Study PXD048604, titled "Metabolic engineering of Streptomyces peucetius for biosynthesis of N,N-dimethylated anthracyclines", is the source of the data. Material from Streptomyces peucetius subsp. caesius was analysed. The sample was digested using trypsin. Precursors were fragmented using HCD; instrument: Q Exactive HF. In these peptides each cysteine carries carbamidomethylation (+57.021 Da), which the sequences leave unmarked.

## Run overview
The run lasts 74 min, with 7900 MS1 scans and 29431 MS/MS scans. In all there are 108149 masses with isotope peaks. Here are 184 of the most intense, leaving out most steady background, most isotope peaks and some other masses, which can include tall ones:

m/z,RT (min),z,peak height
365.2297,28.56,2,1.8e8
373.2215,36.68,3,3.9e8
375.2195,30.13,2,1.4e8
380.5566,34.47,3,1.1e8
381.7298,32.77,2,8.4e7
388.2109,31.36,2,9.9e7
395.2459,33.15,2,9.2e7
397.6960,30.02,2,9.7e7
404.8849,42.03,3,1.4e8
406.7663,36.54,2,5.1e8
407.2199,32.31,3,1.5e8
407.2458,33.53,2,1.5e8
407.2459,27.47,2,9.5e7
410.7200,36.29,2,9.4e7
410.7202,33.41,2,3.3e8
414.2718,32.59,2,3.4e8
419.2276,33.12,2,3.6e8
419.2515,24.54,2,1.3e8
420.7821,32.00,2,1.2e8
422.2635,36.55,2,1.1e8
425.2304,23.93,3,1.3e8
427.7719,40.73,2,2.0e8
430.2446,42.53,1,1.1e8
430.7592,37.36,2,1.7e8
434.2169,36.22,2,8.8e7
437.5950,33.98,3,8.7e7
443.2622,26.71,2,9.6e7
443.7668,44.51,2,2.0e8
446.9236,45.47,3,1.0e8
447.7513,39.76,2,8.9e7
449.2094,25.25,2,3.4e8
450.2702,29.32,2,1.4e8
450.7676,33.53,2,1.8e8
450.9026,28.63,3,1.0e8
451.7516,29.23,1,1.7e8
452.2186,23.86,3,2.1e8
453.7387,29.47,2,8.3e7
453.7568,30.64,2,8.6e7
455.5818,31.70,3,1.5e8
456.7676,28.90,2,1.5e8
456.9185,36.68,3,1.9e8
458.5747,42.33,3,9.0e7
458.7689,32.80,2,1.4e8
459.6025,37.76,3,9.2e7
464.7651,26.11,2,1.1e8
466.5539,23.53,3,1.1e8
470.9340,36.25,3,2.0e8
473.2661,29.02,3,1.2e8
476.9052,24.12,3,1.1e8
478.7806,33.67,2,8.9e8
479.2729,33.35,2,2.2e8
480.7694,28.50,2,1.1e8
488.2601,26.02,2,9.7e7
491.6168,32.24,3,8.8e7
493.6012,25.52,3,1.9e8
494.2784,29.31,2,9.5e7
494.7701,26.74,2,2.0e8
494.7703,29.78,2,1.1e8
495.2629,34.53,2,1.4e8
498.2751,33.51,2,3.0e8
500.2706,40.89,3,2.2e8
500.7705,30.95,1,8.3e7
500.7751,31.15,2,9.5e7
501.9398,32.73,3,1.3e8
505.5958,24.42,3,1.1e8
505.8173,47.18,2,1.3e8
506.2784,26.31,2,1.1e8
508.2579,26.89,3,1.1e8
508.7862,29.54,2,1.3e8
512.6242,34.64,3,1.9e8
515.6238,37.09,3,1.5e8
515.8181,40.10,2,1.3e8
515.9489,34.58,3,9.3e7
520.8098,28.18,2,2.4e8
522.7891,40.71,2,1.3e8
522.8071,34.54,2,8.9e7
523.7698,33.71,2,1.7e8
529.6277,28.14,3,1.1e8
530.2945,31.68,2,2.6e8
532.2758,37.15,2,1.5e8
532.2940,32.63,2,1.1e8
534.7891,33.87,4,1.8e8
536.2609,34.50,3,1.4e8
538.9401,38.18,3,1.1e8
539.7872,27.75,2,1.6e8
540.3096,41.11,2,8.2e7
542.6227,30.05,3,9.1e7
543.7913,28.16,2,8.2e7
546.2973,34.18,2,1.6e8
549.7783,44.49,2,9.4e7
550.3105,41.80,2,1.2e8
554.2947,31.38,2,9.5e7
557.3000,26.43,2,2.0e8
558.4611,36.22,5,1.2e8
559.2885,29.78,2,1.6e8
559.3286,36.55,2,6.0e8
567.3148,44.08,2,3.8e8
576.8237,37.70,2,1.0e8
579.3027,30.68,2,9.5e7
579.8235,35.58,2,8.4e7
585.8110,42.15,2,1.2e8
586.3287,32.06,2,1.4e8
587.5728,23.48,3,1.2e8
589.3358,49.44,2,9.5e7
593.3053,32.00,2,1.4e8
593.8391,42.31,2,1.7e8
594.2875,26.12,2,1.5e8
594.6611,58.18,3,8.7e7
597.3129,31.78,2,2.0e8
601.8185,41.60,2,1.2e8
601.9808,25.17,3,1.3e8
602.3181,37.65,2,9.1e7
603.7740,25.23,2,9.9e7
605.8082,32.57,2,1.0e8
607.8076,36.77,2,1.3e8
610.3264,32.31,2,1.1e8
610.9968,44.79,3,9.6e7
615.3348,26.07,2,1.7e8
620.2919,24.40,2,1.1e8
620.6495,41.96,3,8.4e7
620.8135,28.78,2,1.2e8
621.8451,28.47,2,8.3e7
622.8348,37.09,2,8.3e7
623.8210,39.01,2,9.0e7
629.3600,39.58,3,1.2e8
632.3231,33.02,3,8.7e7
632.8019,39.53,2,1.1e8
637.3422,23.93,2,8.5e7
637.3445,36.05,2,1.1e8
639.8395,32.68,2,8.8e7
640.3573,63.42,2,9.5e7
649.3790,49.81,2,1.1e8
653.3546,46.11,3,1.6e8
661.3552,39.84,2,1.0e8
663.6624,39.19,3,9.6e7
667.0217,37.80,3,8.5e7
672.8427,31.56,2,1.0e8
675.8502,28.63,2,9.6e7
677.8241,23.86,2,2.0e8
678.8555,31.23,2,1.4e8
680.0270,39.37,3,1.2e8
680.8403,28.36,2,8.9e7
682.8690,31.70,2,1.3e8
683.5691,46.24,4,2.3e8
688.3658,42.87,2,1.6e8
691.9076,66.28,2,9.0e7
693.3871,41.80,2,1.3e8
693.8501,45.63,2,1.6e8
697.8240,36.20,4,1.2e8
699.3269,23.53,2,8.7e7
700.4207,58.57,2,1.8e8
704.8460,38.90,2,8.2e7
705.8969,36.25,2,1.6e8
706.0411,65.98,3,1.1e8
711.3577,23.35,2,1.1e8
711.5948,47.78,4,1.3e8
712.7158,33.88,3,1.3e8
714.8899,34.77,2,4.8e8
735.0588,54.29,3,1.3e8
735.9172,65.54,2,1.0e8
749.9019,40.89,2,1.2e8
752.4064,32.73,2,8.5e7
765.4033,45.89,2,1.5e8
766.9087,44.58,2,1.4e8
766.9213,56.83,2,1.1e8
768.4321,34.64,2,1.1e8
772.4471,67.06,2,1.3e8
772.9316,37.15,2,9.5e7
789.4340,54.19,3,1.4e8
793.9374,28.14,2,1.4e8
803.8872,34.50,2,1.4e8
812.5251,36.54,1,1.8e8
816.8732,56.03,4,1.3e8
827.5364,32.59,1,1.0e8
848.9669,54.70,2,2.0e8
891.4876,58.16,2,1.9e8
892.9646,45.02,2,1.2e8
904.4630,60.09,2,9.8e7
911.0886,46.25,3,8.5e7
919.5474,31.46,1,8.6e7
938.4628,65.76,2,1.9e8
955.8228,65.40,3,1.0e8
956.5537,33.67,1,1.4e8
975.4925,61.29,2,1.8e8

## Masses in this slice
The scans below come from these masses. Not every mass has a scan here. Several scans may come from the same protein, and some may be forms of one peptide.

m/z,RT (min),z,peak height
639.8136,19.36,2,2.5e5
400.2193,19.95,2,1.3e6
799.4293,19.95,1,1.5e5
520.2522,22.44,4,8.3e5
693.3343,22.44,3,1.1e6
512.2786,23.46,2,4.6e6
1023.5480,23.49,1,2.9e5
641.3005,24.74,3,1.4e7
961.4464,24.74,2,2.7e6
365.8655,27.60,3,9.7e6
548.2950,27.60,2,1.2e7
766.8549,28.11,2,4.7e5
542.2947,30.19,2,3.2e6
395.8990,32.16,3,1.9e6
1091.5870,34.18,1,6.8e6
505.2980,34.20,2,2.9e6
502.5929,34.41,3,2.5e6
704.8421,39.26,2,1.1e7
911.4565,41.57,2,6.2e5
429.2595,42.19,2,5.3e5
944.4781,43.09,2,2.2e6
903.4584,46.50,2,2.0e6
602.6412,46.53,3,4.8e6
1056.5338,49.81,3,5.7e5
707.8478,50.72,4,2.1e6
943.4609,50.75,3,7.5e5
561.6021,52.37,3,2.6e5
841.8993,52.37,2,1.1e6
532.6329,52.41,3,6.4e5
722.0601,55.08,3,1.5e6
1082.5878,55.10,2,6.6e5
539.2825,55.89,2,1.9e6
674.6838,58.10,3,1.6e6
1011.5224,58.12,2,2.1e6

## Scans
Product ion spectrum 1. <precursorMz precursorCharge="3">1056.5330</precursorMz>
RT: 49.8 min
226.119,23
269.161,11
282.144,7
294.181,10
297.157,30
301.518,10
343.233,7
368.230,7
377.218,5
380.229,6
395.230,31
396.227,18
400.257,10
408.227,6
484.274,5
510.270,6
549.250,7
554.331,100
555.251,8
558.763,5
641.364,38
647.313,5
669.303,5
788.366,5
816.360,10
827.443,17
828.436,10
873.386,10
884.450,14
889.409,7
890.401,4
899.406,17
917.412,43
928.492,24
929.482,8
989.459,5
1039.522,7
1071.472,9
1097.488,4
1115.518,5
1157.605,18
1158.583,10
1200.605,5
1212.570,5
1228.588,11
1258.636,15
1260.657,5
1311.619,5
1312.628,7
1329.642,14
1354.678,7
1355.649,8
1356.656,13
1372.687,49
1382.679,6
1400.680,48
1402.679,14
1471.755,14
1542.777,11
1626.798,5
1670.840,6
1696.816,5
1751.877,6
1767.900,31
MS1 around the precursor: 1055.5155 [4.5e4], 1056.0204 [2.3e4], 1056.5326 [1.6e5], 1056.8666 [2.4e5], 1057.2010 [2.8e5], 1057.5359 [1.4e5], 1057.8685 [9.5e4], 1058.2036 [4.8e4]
Fragment matches: 226.119 = int APG; 297.157 = int APGA; 343.233 = y3; 396.227 = int PGAAV; 400.257 = y4; 408.227 = int PGGPV; 484.274 = int PTLTA; 510.270 = int PGAAVN; 549.250 = b11-H2O 2+; 554.331 = y6; 555.251 = b5; 641.364 = y7; 669.303 = b7; 788.366 = a8; 816.360 = b8; 827.443 = y8; 884.450 = y18 2+; 899.406 = b9-H2O; 917.412 = b9; 928.492 = y9; 1039.522 = y10-NH3; 1097.488 = b11-H2O; 1115.518 = b11; 1157.605 = y11; 1200.605 = a12; 1228.588 = b12; 1258.636 = y12; 1311.619 = b13-H2O; 1312.628 = b13-NH3; 1329.642 = b13; 1354.678 = y13-H2O; 1355.649 = y13-NH3; 1356.656 = y13-NH3 13C; 1372.687 = y13; 1382.679 = b14-H2O; 1400.680 = b14; 1471.755 = y14; 1542.777 = y15; 1670.840 = y17; 1696.816 = b18; 1767.900 = y18
Best match: GPREDGGFTPTLTAPGAAVNTTQTWSPGGPVK
Estimated probability: 0.99

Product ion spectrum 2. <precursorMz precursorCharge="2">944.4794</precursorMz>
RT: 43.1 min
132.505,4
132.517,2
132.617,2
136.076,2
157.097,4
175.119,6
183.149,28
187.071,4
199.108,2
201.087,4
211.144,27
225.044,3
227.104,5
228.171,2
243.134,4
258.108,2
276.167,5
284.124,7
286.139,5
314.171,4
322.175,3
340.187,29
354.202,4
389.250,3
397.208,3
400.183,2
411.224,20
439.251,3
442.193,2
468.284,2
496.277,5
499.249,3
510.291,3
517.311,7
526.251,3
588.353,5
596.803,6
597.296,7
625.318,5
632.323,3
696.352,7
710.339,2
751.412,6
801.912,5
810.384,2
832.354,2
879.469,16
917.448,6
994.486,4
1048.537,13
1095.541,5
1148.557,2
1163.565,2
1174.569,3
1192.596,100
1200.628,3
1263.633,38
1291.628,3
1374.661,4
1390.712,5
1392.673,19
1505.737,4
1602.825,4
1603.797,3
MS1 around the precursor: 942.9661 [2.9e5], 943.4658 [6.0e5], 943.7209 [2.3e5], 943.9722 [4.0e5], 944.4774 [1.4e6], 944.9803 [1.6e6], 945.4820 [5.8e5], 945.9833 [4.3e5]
Fragment matches: 136.076 = imm(Y); 157.097 = b2; 175.119 = y1; 183.149 = int PL-CO; 187.071 = int GE; 199.108 = int PT; 201.087 = int EA; 211.144 = int PL; 227.104 = int EP; 243.134 = int LE; 276.167 = y2; 284.124 = int GEP; 286.139 = b3; 314.171 = int LEA; 322.175 = int EPL-H2O; 340.187 = int EPL; 389.250 = y3; 397.208 = int GEPL; 411.224 = int PLEA; 442.193 = int PTDQ; 468.284 = a5; 496.277 = b5; 517.311 = y5; 588.353 = y6; 596.803 = y11 2+; 625.318 = b6; 632.323 = y12 2+; 696.352 = b7; 751.412 = y7; 801.912 = y15 2+; 879.469 = y8; 994.486 = y9; 1095.541 = y10; 1174.569 = y11-H2O; 1192.596 = y11; 1263.633 = y12; 1374.661 = y13-H2O; 1392.673 = y13; 1505.737 = y14; 1602.825 = y15
Best match: VGEPLEAPTDQYAGAITR
Estimated probability: 0.99

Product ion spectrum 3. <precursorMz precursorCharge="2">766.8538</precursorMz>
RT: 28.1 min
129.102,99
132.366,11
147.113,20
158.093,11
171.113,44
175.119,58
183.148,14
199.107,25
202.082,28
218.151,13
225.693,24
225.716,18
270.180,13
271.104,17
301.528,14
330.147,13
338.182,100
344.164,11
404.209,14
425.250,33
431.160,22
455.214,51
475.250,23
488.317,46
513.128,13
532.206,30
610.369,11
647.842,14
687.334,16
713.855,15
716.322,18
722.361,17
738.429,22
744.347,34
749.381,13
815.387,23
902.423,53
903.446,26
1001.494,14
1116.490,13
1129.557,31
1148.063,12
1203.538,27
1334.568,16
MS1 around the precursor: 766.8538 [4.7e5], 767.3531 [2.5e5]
Fragment matches: 129.102 = y1-H2O; 147.113 = y1; 171.113 = a2; 199.107 = b2; 218.151 = y2; 330.147 = b3; 404.209 = y4; 431.160 = int PMSD; 475.250 = y5; 532.206 = b5; 687.334 = y7; 716.322 = y15 2+; 744.347 = y8; 815.387 = y9; 902.423 = y10; 1001.494 = y11; 1203.538 = y13; 1334.568 = y14
Best match: TPMSDVSAGPDADAAK
Estimated probability: 0.99

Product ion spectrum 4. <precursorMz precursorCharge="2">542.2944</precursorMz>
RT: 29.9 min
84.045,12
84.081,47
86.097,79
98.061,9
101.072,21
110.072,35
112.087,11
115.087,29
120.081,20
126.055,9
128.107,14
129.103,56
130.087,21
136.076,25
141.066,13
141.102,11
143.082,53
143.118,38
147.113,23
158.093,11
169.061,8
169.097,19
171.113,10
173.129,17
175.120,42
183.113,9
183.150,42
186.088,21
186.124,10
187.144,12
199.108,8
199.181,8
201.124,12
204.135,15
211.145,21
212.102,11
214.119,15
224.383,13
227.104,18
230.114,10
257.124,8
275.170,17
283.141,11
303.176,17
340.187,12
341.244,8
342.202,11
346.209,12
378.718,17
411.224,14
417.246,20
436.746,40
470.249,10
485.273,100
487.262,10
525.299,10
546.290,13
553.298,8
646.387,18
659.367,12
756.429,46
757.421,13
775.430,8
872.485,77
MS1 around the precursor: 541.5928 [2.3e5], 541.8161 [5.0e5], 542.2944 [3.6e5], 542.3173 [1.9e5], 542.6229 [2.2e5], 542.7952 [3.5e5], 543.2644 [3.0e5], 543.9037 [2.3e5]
Fragment matches: -
Best match: no peptide assigned

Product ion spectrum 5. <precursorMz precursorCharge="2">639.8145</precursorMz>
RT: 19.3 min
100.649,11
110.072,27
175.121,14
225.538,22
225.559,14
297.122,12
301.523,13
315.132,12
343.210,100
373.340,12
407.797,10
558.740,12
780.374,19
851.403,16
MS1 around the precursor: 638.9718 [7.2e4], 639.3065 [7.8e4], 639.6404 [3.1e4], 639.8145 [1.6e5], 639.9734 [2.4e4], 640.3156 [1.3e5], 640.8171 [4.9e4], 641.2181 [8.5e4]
Fragment matches: 110.072 = imm(H); 175.121 = y1; 297.122 = b3-H2O; 315.132 = b3; 343.210 = y3; 780.374 = y7; 851.403 = y8
Best match: QADLAHNADPAR
Estimated probability: 0.90

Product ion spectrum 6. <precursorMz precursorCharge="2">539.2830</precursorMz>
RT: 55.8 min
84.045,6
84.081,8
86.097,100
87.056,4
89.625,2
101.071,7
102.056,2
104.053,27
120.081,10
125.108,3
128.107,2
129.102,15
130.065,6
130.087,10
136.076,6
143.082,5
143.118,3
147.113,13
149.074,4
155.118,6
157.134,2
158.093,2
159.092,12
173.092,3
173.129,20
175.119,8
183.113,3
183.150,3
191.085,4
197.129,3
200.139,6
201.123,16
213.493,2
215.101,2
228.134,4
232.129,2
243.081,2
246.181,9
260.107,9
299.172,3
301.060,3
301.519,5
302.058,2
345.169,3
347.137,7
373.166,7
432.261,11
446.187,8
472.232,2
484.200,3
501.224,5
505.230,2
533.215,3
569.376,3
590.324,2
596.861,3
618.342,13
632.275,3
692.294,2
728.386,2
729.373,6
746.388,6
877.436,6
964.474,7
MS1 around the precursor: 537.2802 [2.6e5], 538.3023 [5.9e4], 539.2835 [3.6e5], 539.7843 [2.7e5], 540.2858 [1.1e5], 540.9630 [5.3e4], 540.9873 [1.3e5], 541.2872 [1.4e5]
Fragment matches: 84.045 = imm(Q-NH3); 84.081 = imm(K-NH3); 86.097 = imm(L/I); 101.071 = imm(Q); 104.053 = imm(M); 129.102 = y1-H2O; 130.087 = y1-NH3; 147.113 = y1; 159.092 = imm(W); 173.129 = a2; 183.113 = b2-H2O; 201.123 = b2; 246.181 = y2; 260.107 = int MQ; 345.169 = int WW-CO; 347.137 = int SMQ; 373.166 = int WW; 432.261 = y3; 446.187 = int MQW; 472.232 = int WWV; 501.224 = int QWW; 533.215 = int SMQW; 618.342 = y4; 729.373 = y5-NH3; 877.436 = y6; 964.474 = y7
Best match: LSMQWWVK
Estimated probability: 0.99

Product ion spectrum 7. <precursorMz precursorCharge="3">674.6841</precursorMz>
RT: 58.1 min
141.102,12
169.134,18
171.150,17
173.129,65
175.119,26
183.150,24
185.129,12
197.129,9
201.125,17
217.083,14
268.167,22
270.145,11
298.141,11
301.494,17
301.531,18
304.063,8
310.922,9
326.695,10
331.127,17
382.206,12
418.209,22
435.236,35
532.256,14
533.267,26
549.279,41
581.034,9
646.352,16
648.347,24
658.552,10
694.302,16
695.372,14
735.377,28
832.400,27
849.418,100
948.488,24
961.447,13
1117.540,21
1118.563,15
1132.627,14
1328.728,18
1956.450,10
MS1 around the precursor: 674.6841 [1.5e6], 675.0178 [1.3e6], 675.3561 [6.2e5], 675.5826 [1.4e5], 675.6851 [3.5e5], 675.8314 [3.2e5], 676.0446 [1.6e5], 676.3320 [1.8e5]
Fragment matches: 169.134 = int PV-CO; 173.129 = a2; 175.119 = y1; 185.129 = int AL; 197.129 = int PV; 201.125 = b2; 217.083 = int SE; 268.167 = int PVA; 270.145 = b3-H2O; 331.127 = int SEN; 418.209 = y3-NH3; 435.236 = y3; 532.256 = y4-NH3; 549.279 = y4; 648.347 = y5; 694.302 = b6; 735.377 = y6; 832.400 = y7-NH3; 849.418 = y7; 948.488 = y8; 1132.627 = y10; 1328.728 = y12
Best match: SLSENYPVALVNSVNPYR
Estimated probability: 0.99

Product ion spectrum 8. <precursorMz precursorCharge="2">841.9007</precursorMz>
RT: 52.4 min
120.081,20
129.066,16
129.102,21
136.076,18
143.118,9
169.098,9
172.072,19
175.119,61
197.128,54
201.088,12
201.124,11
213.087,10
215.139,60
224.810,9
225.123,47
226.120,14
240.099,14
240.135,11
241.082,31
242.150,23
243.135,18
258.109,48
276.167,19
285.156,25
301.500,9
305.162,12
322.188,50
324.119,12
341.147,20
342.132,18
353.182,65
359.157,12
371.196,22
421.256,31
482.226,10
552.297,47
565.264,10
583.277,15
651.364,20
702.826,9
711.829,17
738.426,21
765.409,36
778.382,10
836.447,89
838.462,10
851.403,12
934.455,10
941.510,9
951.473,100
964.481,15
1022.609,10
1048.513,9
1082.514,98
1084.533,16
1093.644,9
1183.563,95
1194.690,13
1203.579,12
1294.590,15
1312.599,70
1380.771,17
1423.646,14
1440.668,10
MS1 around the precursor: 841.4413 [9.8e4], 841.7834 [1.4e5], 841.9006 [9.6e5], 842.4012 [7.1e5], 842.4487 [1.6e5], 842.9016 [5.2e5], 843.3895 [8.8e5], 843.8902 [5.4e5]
Fragment matches: 120.081 = imm(F); 175.119 = y1; 215.139 = a2; 225.123 = b2-H2O; 240.099 = int QE-H2O; 242.150 = int LQ; 243.135 = b2; 258.109 = int QE; 305.162 = y2-NH3; 322.188 = y2; 341.147 = int QET-H2O; 353.182 = b3-H2O; 359.157 = int QET; 371.196 = b3; 421.256 = y3; 482.226 = b4-H2O; 552.297 = y4; 583.277 = b5-H2O; 651.364 = y5; 711.829 = y12-H2O 2+; 765.409 = y6; 836.447 = y7; 934.455 = y8-NH3; 951.473 = y8; 1082.514 = y9; 1183.563 = y10; 1294.590 = y11-H2O; 1312.599 = y11; 1423.646 = y12-NH3; 1440.668 = y12
Best match: ELQETMDANVMVFR
Estimated probability: 0.99
Likely also present: NGLEVDSNTIVWTAGVKPNPALAR/3 at m/z 841.45, with 172.072 = b2; 285.156 = b3; 738.426 = y7; 1022.609 = y10; 1093.644 = y11; 1194.690 = y12; 1380.771 = y13

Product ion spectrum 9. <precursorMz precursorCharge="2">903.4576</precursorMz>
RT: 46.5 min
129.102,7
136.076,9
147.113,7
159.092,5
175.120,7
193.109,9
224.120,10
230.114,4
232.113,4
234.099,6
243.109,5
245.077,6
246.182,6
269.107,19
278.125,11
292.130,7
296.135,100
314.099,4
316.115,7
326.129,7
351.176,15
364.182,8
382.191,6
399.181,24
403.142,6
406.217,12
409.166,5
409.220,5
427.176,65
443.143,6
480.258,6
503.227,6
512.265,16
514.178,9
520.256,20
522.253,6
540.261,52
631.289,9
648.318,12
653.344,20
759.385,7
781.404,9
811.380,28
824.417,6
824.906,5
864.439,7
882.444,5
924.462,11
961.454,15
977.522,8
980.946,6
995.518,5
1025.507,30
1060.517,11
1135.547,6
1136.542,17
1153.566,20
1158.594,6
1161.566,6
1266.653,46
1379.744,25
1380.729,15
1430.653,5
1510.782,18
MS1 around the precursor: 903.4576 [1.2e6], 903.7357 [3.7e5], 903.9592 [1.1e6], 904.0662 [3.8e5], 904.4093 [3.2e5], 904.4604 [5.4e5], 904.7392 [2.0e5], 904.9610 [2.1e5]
Fragment matches: 129.102 = y1-H2O; 136.076 = imm(Y); 147.113 = y1; 230.114 = int QT; 243.109 = int QN; 246.182 = y2; 269.107 = int HM; 278.125 = b3-H2O; 292.130 = int YQ; 296.135 = b3; 326.129 = int GHM; 382.191 = int HMI; 399.181 = a4; 403.142 = int QNC; 406.217 = y3; 409.166 = b4-H2O; 427.176 = b4; 503.227 = y4-NH3; 512.265 = a5; 520.256 = y4; 522.253 = b5-H2O; 540.261 = b5; 631.289 = y5-NH3; 648.318 = y5; 653.344 = b6; 781.404 = b7; 811.380 = y6; 824.417 = y13 2+; 864.439 = b8-H2O; 882.444 = b8; 924.462 = y7; 977.522 = b9-H2O; 1025.507 = y8; 1135.547 = y9-H2O; 1136.542 = y9-NH3; 1153.566 = y9; 1158.594 = b10; 1266.653 = y10; 1379.744 = y11; 1510.782 = y12
Best match: TGHMILQTLYQNCVK
Estimated probability: 0.99

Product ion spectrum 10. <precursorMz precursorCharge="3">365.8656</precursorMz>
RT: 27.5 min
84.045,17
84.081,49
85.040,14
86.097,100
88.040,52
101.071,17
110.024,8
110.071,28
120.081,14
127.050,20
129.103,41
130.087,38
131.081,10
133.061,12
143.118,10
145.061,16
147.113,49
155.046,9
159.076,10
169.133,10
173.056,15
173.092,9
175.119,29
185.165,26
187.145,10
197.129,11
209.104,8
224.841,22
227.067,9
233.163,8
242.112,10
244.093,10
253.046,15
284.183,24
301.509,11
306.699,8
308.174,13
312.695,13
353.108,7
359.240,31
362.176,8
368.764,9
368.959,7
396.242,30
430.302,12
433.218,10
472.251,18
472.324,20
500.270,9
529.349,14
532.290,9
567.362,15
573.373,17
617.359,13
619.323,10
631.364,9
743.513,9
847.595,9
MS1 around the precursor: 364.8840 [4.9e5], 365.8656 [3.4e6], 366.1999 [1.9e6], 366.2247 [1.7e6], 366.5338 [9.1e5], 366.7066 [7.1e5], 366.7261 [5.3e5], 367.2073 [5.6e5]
Fragment matches: 84.045 = imm(Q-NH3); 84.081 = imm(K-NH3); 86.097 = imm(L/I); 88.040 = a1; 101.071 = imm(Q); 110.071 = imm(H); 129.103 = y1-H2O; 130.087 = y1-NH3; 145.061 = a2; 147.113 = y1; 155.046 = b2-H2O; 173.056 = b2; 284.183 = y5 2+; 308.174 = int HAV; 396.242 = y7-NH3 2+; 430.302 = y4; 567.362 = y5
Best match: DGDQIHAVIK
Estimated probability: 0.90

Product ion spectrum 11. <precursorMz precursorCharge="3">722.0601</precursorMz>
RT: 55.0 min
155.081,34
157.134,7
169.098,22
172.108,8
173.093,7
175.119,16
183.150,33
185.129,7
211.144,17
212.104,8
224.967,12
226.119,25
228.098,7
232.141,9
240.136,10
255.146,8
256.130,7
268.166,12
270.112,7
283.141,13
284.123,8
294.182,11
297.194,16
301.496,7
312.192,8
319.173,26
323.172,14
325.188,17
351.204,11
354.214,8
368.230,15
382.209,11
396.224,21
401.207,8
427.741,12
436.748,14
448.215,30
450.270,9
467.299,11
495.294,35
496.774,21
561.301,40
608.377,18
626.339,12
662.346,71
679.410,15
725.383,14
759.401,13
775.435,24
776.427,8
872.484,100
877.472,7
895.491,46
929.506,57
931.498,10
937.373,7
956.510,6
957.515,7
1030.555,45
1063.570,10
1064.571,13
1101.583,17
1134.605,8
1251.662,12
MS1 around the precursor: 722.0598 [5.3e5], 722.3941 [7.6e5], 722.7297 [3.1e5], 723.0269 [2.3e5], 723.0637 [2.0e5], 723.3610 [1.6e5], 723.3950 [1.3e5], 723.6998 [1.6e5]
Fragment matches: 155.081 = int GP; 157.134 = int LA-CO; 169.098 = int PA; 173.093 = int AT; 175.119 = y1; 183.150 = int PL-CO; 185.129 = int LA; 211.144 = int PL; 212.104 = int GPG; 226.119 = int PGA; 232.141 = y2; 240.136 = int PAA; 256.130 = int TGP; 268.166 = b3; 283.141 = int GPGA; 284.123 = int DPA; 294.182 = int PLT-H2O; 297.194 = a4; 312.192 = int PLT; 319.173 = y3; 325.188 = b4; 368.230 = a5; 396.224 = b5; 401.207 = int LATD; 427.741 = y8-H2O 2+; 436.748 = y8 2+; 448.215 = y4; 467.299 = a6; 495.294 = b6; 561.301 = y5; 608.377 = b7; 626.339 = y13-H2O 2+; 662.346 = y6; 679.410 = b8; 775.435 = y7; 872.484 = y8; 877.472 = b10-H2O; 895.491 = b10; 929.506 = y9; 1030.555 = y10; 1063.570 = b12; 1064.571 = b12 13C; 1101.583 = y11; 1251.662 = y13-H2O
Best match: LGPGAVLATDPAATGPLTIESGR
Estimated probability: 0.99

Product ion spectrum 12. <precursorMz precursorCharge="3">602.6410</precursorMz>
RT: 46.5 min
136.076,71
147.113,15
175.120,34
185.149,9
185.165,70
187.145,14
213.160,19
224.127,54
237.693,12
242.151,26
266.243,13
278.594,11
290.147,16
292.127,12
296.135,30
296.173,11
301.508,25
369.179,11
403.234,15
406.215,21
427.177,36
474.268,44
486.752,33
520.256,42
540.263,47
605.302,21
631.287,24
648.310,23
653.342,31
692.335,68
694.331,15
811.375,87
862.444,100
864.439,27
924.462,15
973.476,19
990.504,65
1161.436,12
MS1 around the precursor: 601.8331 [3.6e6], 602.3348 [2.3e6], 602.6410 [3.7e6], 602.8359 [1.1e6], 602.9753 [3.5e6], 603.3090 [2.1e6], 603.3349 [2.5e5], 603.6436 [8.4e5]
Same neutral mass as scan 9, at another charge and at about the same time. The peaks in common include scan 9's b5, b6, y1, y3, y4, y5, y6 and y7.
Fragment matches: 136.076 = imm(Y); 147.113 = y1; 242.151 = int LQ; 292.127 = int YQ; 296.135 = b3; 406.215 = y3; 427.177 = b4; 520.256 = y4; 540.263 = b5; 631.287 = y5-NH3; 648.310 = y5; 653.342 = b6; 692.335 = b12-NH3 2+; 811.375 = y6; 864.439 = b8-H2O; 924.462 = y7
Best match: TGHMILQTLYQNCVK
Estimated probability: 0.99

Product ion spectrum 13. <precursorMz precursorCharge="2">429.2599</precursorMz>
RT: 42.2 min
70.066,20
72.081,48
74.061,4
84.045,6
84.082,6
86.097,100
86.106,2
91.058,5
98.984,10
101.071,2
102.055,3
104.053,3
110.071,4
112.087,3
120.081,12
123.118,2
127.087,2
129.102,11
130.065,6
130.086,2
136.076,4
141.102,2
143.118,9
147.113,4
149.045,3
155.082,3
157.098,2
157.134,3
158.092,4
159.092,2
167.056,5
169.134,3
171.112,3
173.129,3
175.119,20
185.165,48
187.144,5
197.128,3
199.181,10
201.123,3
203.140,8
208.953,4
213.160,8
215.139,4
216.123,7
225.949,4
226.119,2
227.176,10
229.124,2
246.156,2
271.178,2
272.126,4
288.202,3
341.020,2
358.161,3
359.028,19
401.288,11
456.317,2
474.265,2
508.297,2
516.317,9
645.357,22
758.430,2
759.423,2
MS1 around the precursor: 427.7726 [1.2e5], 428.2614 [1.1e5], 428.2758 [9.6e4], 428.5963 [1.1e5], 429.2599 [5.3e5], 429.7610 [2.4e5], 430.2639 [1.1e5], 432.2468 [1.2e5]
Fragment matches: 72.081 = imm(V); 84.045 = imm(E-H2O); 86.097 = imm(L/I); 102.055 = imm(E); 112.087 = imm(R-NH3); 158.092 = y1-NH3; 175.119 = y1; 185.165 = a2; 199.181 = int LL-CO; 213.160 = b2; 227.176 = int LL; 271.178 = y2-NH3; 288.202 = y2; 358.161 = int IED; 401.288 = y3; 516.317 = y4; 645.357 = y5
Best match: VIEDLLR
Estimated probability: 0.99

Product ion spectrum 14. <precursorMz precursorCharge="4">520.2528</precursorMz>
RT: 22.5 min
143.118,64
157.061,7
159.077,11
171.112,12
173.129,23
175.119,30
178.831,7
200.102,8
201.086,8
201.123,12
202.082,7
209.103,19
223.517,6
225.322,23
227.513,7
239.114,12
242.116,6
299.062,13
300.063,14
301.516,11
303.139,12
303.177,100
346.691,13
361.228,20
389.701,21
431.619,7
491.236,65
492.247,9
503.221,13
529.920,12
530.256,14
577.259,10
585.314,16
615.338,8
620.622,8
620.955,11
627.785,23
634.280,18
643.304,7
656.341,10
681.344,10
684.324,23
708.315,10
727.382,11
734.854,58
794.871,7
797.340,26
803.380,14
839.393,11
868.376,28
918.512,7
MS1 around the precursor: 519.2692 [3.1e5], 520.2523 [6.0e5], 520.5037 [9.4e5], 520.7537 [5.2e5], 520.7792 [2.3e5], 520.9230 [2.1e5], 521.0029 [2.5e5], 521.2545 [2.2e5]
Fragment matches: 173.129 = a2; 175.119 = y1; 201.123 = b2; 491.236 = y8 2+; 577.259 = y10 2+; 627.785 = y11 2+; 684.324 = y12 2+; 734.854 = y13 2+; 794.871 = y14-NH3 2+; 803.380 = y14 2+
Best match: VTSNAHTLTGDGQAACYRR
Estimated probability: 0.90

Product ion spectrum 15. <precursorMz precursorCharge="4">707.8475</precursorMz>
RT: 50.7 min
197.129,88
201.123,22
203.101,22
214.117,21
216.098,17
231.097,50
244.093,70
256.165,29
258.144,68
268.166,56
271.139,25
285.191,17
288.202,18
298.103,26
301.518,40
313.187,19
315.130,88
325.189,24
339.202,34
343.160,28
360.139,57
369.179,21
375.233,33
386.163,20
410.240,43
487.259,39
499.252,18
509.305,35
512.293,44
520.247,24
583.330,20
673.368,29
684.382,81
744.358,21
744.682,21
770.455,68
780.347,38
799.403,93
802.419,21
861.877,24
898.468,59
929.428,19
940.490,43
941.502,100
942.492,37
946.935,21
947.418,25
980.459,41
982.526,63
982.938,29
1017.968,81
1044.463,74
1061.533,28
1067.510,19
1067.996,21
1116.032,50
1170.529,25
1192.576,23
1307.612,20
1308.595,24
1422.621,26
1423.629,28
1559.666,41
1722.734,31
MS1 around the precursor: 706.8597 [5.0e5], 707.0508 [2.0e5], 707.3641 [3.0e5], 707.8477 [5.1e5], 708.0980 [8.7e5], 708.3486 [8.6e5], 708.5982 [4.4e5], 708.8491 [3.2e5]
Fragment matches: 214.117 = int AAA; 256.165 = b3; 268.166 = int PVA; 288.202 = y2; 313.187 = int VAAA; 315.130 = int ANE; 339.202 = int PVAA; 343.160 = int NEV; 375.233 = y3; 386.163 = int AANE; 410.240 = int PVAAA; 499.252 = b5; 509.305 = int PVAAAV; 512.293 = y4; 583.330 = y5; 684.382 = y6; 744.358 = y20 3+; 780.347 = y13 2+; 799.403 = y7; 861.877 = y14 2+; 898.468 = y8; 946.935 = y16 2+; 1017.968 = y18 2+; 1061.533 = y9; 1067.510 = y19 2+; 1116.032 = y20 2+; 1192.576 = y10; 1307.612 = y11; 1422.621 = y12; 1423.629 = y12 13C; 1559.666 = y13; 1722.734 = y14
Best match: LAANEVPVAAAVYHDDMYVDTAHSLR
Estimated probability: 0.99

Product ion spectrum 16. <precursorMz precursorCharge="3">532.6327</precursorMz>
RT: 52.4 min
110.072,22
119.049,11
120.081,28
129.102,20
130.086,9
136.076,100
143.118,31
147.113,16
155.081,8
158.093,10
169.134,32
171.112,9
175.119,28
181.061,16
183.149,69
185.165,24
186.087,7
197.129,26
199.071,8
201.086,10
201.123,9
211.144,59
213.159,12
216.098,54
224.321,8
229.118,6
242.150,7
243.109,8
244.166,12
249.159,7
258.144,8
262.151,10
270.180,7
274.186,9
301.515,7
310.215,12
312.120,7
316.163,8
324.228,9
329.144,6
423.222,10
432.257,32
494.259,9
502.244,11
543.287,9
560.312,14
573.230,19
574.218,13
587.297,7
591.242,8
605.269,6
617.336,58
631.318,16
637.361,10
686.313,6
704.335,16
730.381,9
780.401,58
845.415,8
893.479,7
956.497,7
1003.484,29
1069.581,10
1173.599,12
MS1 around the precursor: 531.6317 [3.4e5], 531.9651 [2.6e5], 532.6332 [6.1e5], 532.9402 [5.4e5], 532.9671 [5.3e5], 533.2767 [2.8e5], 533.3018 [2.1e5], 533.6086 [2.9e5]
Fragment matches: 110.072 = imm(H); 120.081 = imm(F); 129.102 = y1-H2O; 130.086 = y1-NH3; 147.113 = y1; 183.149 = a2; 211.144 = b2; 258.144 = y2-H2O; 270.180 = int LVG; 310.215 = int PLV; 316.163 = y5 2+; 324.228 = b3; 423.222 = y3; 494.259 = y4; 502.244 = y9 2+; 587.297 = y11 2+; 631.318 = y5; 730.381 = y6; 845.415 = y7; 1003.484 = y9; 1173.599 = y11
Best match: LPLVGIGTDVHAFEK
Estimated probability: 0.99
Likely also present: QAEFDILYGQGISR/3 at m/z 532.94, with 175.119 = y1; 262.151 = y2; 329.144 = b3; 432.257 = y4; 560.312 = y5; 591.242 = b5; 617.336 = y6; 780.401 = y7; 893.479 = y8

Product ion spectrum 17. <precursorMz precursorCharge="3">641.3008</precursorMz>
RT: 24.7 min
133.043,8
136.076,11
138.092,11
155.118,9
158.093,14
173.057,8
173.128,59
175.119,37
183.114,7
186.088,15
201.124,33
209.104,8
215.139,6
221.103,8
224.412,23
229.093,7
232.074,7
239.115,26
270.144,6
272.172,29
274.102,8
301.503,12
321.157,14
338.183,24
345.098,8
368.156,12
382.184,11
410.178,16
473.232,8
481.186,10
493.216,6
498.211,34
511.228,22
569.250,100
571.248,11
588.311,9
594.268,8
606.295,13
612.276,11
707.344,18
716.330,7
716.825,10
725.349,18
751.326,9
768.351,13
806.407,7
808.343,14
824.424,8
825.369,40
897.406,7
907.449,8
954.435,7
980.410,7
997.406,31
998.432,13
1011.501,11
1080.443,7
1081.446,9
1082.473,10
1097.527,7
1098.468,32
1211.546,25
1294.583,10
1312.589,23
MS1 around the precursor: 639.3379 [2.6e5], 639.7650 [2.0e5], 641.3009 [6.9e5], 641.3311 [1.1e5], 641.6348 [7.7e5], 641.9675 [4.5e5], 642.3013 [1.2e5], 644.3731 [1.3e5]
Fragment matches: 133.043 = imm(C(cam)); 136.076 = imm(Y); 158.093 = y1-NH3; 173.057 = int GD; 173.128 = a2; 175.119 = y1; 183.114 = b2-H2O; 186.088 = int NA; 201.124 = b2; 209.104 = int AH; 215.139 = int TL; 221.103 = int HT-H2O; 232.074 = int AC; 239.115 = int HT; 270.144 = b3-H2O; 274.102 = int TGD; 321.157 = y2-NH3; 338.183 = y2; 410.178 = int SNAH; 473.232 = b5; 481.186 = y3-NH3; 498.211 = y3; 569.250 = y4; 716.330 = y13-H2O 2+; 716.825 = y13-NH3 2+; 751.326 = y6-NH3; 768.351 = y6; 806.407 = b8-H2O; 808.343 = y7-NH3; 824.424 = b8; 825.369 = y7; 907.449 = b9-H2O; 997.406 = y9; 1080.443 = y10-H2O; 1081.446 = y10-NH3; 1097.527 = b11; 1098.468 = y10; 1211.546 = y11; 1294.583 = y12-H2O; 1312.589 = y12
Best match: VTSNAHTLTGDGQAACYR
Estimated probability: 0.99

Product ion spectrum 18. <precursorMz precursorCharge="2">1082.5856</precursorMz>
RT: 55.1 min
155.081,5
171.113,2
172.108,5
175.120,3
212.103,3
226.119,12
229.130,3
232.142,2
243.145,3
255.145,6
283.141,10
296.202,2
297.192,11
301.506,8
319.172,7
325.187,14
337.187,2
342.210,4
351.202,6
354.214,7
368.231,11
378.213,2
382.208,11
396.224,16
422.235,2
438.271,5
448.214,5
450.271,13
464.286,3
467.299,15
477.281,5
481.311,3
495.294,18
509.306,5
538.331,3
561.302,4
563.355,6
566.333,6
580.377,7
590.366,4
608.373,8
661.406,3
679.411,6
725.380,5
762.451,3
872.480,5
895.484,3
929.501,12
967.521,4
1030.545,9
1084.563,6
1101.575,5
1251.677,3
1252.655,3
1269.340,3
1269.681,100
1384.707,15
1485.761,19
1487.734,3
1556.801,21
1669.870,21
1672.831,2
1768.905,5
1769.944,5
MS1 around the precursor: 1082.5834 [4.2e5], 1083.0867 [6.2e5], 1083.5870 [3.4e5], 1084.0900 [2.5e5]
Same neutral mass as scan 11, in a different charge state and at about the same time. The peaks in common include that scan's y2, y3, y4, y5, y8, y9, y10 and y11.
Fragment matches: 155.081 = int GP; 171.113 = b2; 175.120 = y1; 212.103 = int GPG; 226.119 = int PGA; 232.142 = y2; 283.141 = int GPGA; 297.192 = a4; 319.172 = y3; 325.187 = b4; 368.231 = a5; 378.213 = b5-H2O; 396.224 = b5; 438.271 = int PGAVL; 448.214 = y4; 467.299 = a6; 477.281 = b6-H2O; 495.294 = b6; 509.306 = int PGAVLA; 561.302 = y5; 580.377 = a7; 590.366 = b7-H2O; 608.373 = b7; 661.406 = b8-H2O; 679.411 = b8; 762.451 = b9-H2O; 872.480 = y8; 895.484 = b10; 929.501 = y9; 1030.545 = y10; 1084.563 = y11-NH3; 1101.575 = y11; 1251.677 = y13-H2O; 1252.655 = y13-NH3; 1269.681 = y13; 1384.707 = y14; 1485.761 = y15; 1556.801 = y16; 1669.870 = y17
Best match: LGPGAVLATDPAATGPLTIESGR
Estimated probability: 0.99

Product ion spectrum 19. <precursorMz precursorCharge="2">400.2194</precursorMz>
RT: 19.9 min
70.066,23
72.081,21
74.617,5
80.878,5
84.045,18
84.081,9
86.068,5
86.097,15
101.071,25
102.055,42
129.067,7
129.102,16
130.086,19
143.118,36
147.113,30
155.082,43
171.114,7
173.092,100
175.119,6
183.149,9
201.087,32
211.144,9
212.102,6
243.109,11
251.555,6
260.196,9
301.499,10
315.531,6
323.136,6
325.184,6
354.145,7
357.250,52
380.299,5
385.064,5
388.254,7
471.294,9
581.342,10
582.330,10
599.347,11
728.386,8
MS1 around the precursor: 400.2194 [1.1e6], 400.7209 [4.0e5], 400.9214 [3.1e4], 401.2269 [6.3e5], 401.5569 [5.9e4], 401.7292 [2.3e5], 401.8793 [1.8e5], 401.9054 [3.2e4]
Fragment matches: 70.066 = imm(P); 84.045 = imm(E-H2O); 84.081 = imm(K-NH3); 86.097 = imm(L/I); 101.071 = imm(Q); 102.055 = imm(E); 129.102 = y1-H2O; 130.086 = y1-NH3; 147.113 = y1; 173.092 = a2; 183.149 = int PL-CO; 201.087 = b2; 211.144 = int PL; 212.102 = int NP; 243.109 = int QN; 260.196 = y2; 325.184 = int NPL; 357.250 = y3; 471.294 = y4; 582.330 = y5-NH3; 599.347 = y5; 728.386 = y6
Best match: AEQNPLK
Estimated probability: 0.99

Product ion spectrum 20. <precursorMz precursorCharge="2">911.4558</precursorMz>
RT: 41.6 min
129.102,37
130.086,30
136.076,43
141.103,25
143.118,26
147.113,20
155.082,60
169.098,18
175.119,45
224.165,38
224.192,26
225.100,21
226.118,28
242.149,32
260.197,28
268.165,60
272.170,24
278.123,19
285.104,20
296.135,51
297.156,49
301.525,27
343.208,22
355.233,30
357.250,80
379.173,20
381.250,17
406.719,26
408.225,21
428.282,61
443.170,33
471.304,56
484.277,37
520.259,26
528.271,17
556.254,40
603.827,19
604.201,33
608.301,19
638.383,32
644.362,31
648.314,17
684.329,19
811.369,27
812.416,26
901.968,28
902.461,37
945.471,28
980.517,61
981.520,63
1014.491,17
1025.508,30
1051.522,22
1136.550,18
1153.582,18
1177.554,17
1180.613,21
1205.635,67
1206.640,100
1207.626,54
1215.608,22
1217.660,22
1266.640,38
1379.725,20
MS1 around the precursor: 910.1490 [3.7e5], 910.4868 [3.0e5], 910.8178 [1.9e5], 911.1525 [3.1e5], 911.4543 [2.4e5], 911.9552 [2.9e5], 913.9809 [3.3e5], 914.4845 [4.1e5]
Against scan 12, the neutral mass is about 16.00 Da heavier. The peaks in common include scan 12's b3, y1, y4, y5 and y6. Moved by the same mass: that scan's b4 to 443.170, b5 to 556.254.
Fragment matches: 129.102 = y1-H2O; 130.086 = y1-NH3; 136.076 = imm(Y); 147.113 = y1; 278.123 = b3-H2O; 296.135 = b3; 355.233 = int ILQ; 379.173 = b4-CH4SO; 443.170 = b4; 520.259 = y4; 556.254 = b5; 648.314 = y5; 811.369 = y6; 902.461 = parent-H2O 2+; 1025.508 = y8; 1136.550 = y9-NH3; 1153.582 = y9; 1266.640 = y10; 1379.725 = y11
Best match: TGHM(+15.99)ILQTLYQNCVK
Estimated probability: 0.99

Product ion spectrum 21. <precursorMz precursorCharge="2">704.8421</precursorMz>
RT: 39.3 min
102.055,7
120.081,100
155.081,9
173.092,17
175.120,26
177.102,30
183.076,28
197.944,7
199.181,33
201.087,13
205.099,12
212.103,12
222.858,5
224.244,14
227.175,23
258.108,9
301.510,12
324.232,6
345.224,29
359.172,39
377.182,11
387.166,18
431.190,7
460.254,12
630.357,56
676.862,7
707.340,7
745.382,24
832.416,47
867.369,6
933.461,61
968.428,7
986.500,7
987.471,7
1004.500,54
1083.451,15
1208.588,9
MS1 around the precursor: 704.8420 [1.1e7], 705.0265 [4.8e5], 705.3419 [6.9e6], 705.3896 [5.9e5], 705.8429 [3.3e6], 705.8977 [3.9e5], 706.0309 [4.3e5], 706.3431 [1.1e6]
Fragment matches: 102.055 = a1; 120.081 = imm(F); 173.092 = a2; 175.120 = y1; 177.102 = int GF-CO; 183.076 = b2-H2O; 201.087 = b2; 205.099 = int GF; 258.108 = b3; 345.224 = y3; 377.182 = int GFAT; 387.166 = b4-H2O; 460.254 = y4; 630.357 = y6; 745.382 = y7; 832.416 = y8; 933.461 = y9; 986.500 = y10-H2O; 987.471 = y10-NH3; 1004.500 = y10; 1208.588 = y12
Best match: EAGFATSDGLDAVR
Estimated probability: 0.99

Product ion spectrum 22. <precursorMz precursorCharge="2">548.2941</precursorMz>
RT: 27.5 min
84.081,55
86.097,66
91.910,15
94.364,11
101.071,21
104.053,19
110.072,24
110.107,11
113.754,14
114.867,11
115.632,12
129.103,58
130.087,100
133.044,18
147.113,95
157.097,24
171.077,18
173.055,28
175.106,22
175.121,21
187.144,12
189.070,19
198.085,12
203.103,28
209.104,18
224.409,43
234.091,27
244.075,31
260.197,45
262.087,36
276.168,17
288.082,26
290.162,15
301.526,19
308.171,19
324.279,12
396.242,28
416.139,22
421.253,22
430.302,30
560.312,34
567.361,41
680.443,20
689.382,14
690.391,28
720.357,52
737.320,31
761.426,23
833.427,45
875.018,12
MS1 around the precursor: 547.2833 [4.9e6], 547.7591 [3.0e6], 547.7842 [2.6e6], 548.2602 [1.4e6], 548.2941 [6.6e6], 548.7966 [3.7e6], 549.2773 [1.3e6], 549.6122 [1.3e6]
The same neutral mass as scan 10, in a different charge state and at about the same time. The peaks in common include scan 10's b2, y1, y4 and y5.
Fragment matches: 84.081 = imm(K-NH3); 86.097 = imm(L/I); 101.071 = imm(Q); 110.072 = imm(H); 129.103 = y1-H2O; 130.087 = y1-NH3; 147.113 = y1; 173.055 = b2; 260.197 = y2; 288.082 = b3; 308.171 = int HAV; 396.242 = y7-NH3 2+; 416.139 = b4; 421.253 = int IHAV; 430.302 = y4; 567.361 = y5; 680.443 = y6; 737.320 = b7
Best match: DGDQIHAVIK
Estimated probability: 0.99

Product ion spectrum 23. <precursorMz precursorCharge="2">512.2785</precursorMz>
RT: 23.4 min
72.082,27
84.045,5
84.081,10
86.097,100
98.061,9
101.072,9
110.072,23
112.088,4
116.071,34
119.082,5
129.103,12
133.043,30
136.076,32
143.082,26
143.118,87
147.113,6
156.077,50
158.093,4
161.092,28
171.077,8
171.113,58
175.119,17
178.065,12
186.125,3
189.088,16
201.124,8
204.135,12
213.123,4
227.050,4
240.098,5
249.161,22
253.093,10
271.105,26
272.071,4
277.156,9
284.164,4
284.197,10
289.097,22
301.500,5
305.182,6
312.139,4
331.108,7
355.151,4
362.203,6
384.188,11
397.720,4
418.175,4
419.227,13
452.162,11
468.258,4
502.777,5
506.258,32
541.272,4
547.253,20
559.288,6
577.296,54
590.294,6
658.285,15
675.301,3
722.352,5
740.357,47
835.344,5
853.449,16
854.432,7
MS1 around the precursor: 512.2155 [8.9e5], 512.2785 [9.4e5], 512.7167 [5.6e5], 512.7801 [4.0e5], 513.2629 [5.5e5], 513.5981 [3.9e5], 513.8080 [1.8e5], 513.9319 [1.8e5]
Fragment matches: 72.082 = imm(V); 84.081 = imm(K-NH3); 86.097 = imm(L/I); 129.103 = y1-H2O; 136.076 = imm(Y); 143.118 = a2; 147.113 = y1; 171.113 = b2; 186.125 = y2-H2O; 204.135 = y2; 249.161 = int IY-CO; 277.156 = int IY; 284.197 = b3; 305.182 = y3; 362.203 = y4; 419.227 = y5; 506.258 = y6; 559.288 = y7-H2O; 577.296 = y7; 722.352 = y8-H2O; 740.357 = y8; 853.449 = y9
Best match: AVIYASGGTGK
Estimated probability: 0.99

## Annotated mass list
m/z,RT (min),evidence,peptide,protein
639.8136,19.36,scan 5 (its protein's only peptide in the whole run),QADLAHNADPAR,HD domain-containing protein (A0ABY6I558) (rests on one peptide)
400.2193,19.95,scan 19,AEQNPLK,-
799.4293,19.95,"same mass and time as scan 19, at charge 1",AEQNPLK,-
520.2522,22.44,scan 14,VTSNAHTLTGDGQAACYRR,sdhA
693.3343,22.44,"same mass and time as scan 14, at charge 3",VTSNAHTLTGDGQAACYRR,sdhA
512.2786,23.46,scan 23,AVIYASGGTGK,sdhA
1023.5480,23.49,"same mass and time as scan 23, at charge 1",AVIYASGGTGK,sdhA
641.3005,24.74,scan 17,VTSNAHTLTGDGQAACYR,sdhA
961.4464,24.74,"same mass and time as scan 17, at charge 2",VTSNAHTLTGDGQAACYR,sdhA
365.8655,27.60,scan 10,DGDQIHAVIK,-
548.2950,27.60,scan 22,DGDQIHAVIK,-
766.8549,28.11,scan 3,TPMSDVSAGPDADAAK,-
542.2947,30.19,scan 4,unknown,-
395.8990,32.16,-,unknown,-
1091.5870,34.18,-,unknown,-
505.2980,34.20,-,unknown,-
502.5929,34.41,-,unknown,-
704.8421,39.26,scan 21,EAGFATSDGLDAVR,-
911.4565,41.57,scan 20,TGHM(+15.99)ILQTLYQNCVK,sdhA
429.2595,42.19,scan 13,VIEDLLR,-
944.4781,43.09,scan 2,VGEPLEAPTDQYAGAITR,-
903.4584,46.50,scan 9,TGHMILQTLYQNCVK,sdhA
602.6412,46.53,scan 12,TGHMILQTLYQNCVK,sdhA
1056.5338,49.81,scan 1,GPREDGGFTPTLTAPGAAVNTTQTWSPGGPVK,-
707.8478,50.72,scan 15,LAANEVPVAAAVYHDDMYVDTAHSLR,-
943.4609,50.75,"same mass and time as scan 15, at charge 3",LAANEVPVAAAVYHDDMYVDTAHSLR,-
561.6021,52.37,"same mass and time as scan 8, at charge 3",ELQETMDANVMVFR,sdhA
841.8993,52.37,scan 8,ELQETMDANVMVFR,sdhA
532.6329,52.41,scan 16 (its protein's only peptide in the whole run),LPLVGIGTDVHAFEK,ispF (rests on one peptide)
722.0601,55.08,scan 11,LGPGAVLATDPAATGPLTIESGR,-
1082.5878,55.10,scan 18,LGPGAVLATDPAATGPLTIESGR,-
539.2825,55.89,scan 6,LSMQWWVK,-
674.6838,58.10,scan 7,SLSENYPVALVNSVNPYR,-
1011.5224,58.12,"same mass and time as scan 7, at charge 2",SLSENYPVALVNSVNPYR,-

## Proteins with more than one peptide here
- Scans 8, 9, 12, 14, 17, 20 and 23: 5 peptides of Succinate dehydrogenase flavoprotein subunit (sdhA, A0ABY6ICP4). These scans cover residues 138-152, 197-207, 211-229 and 456-469 of its 584 residues.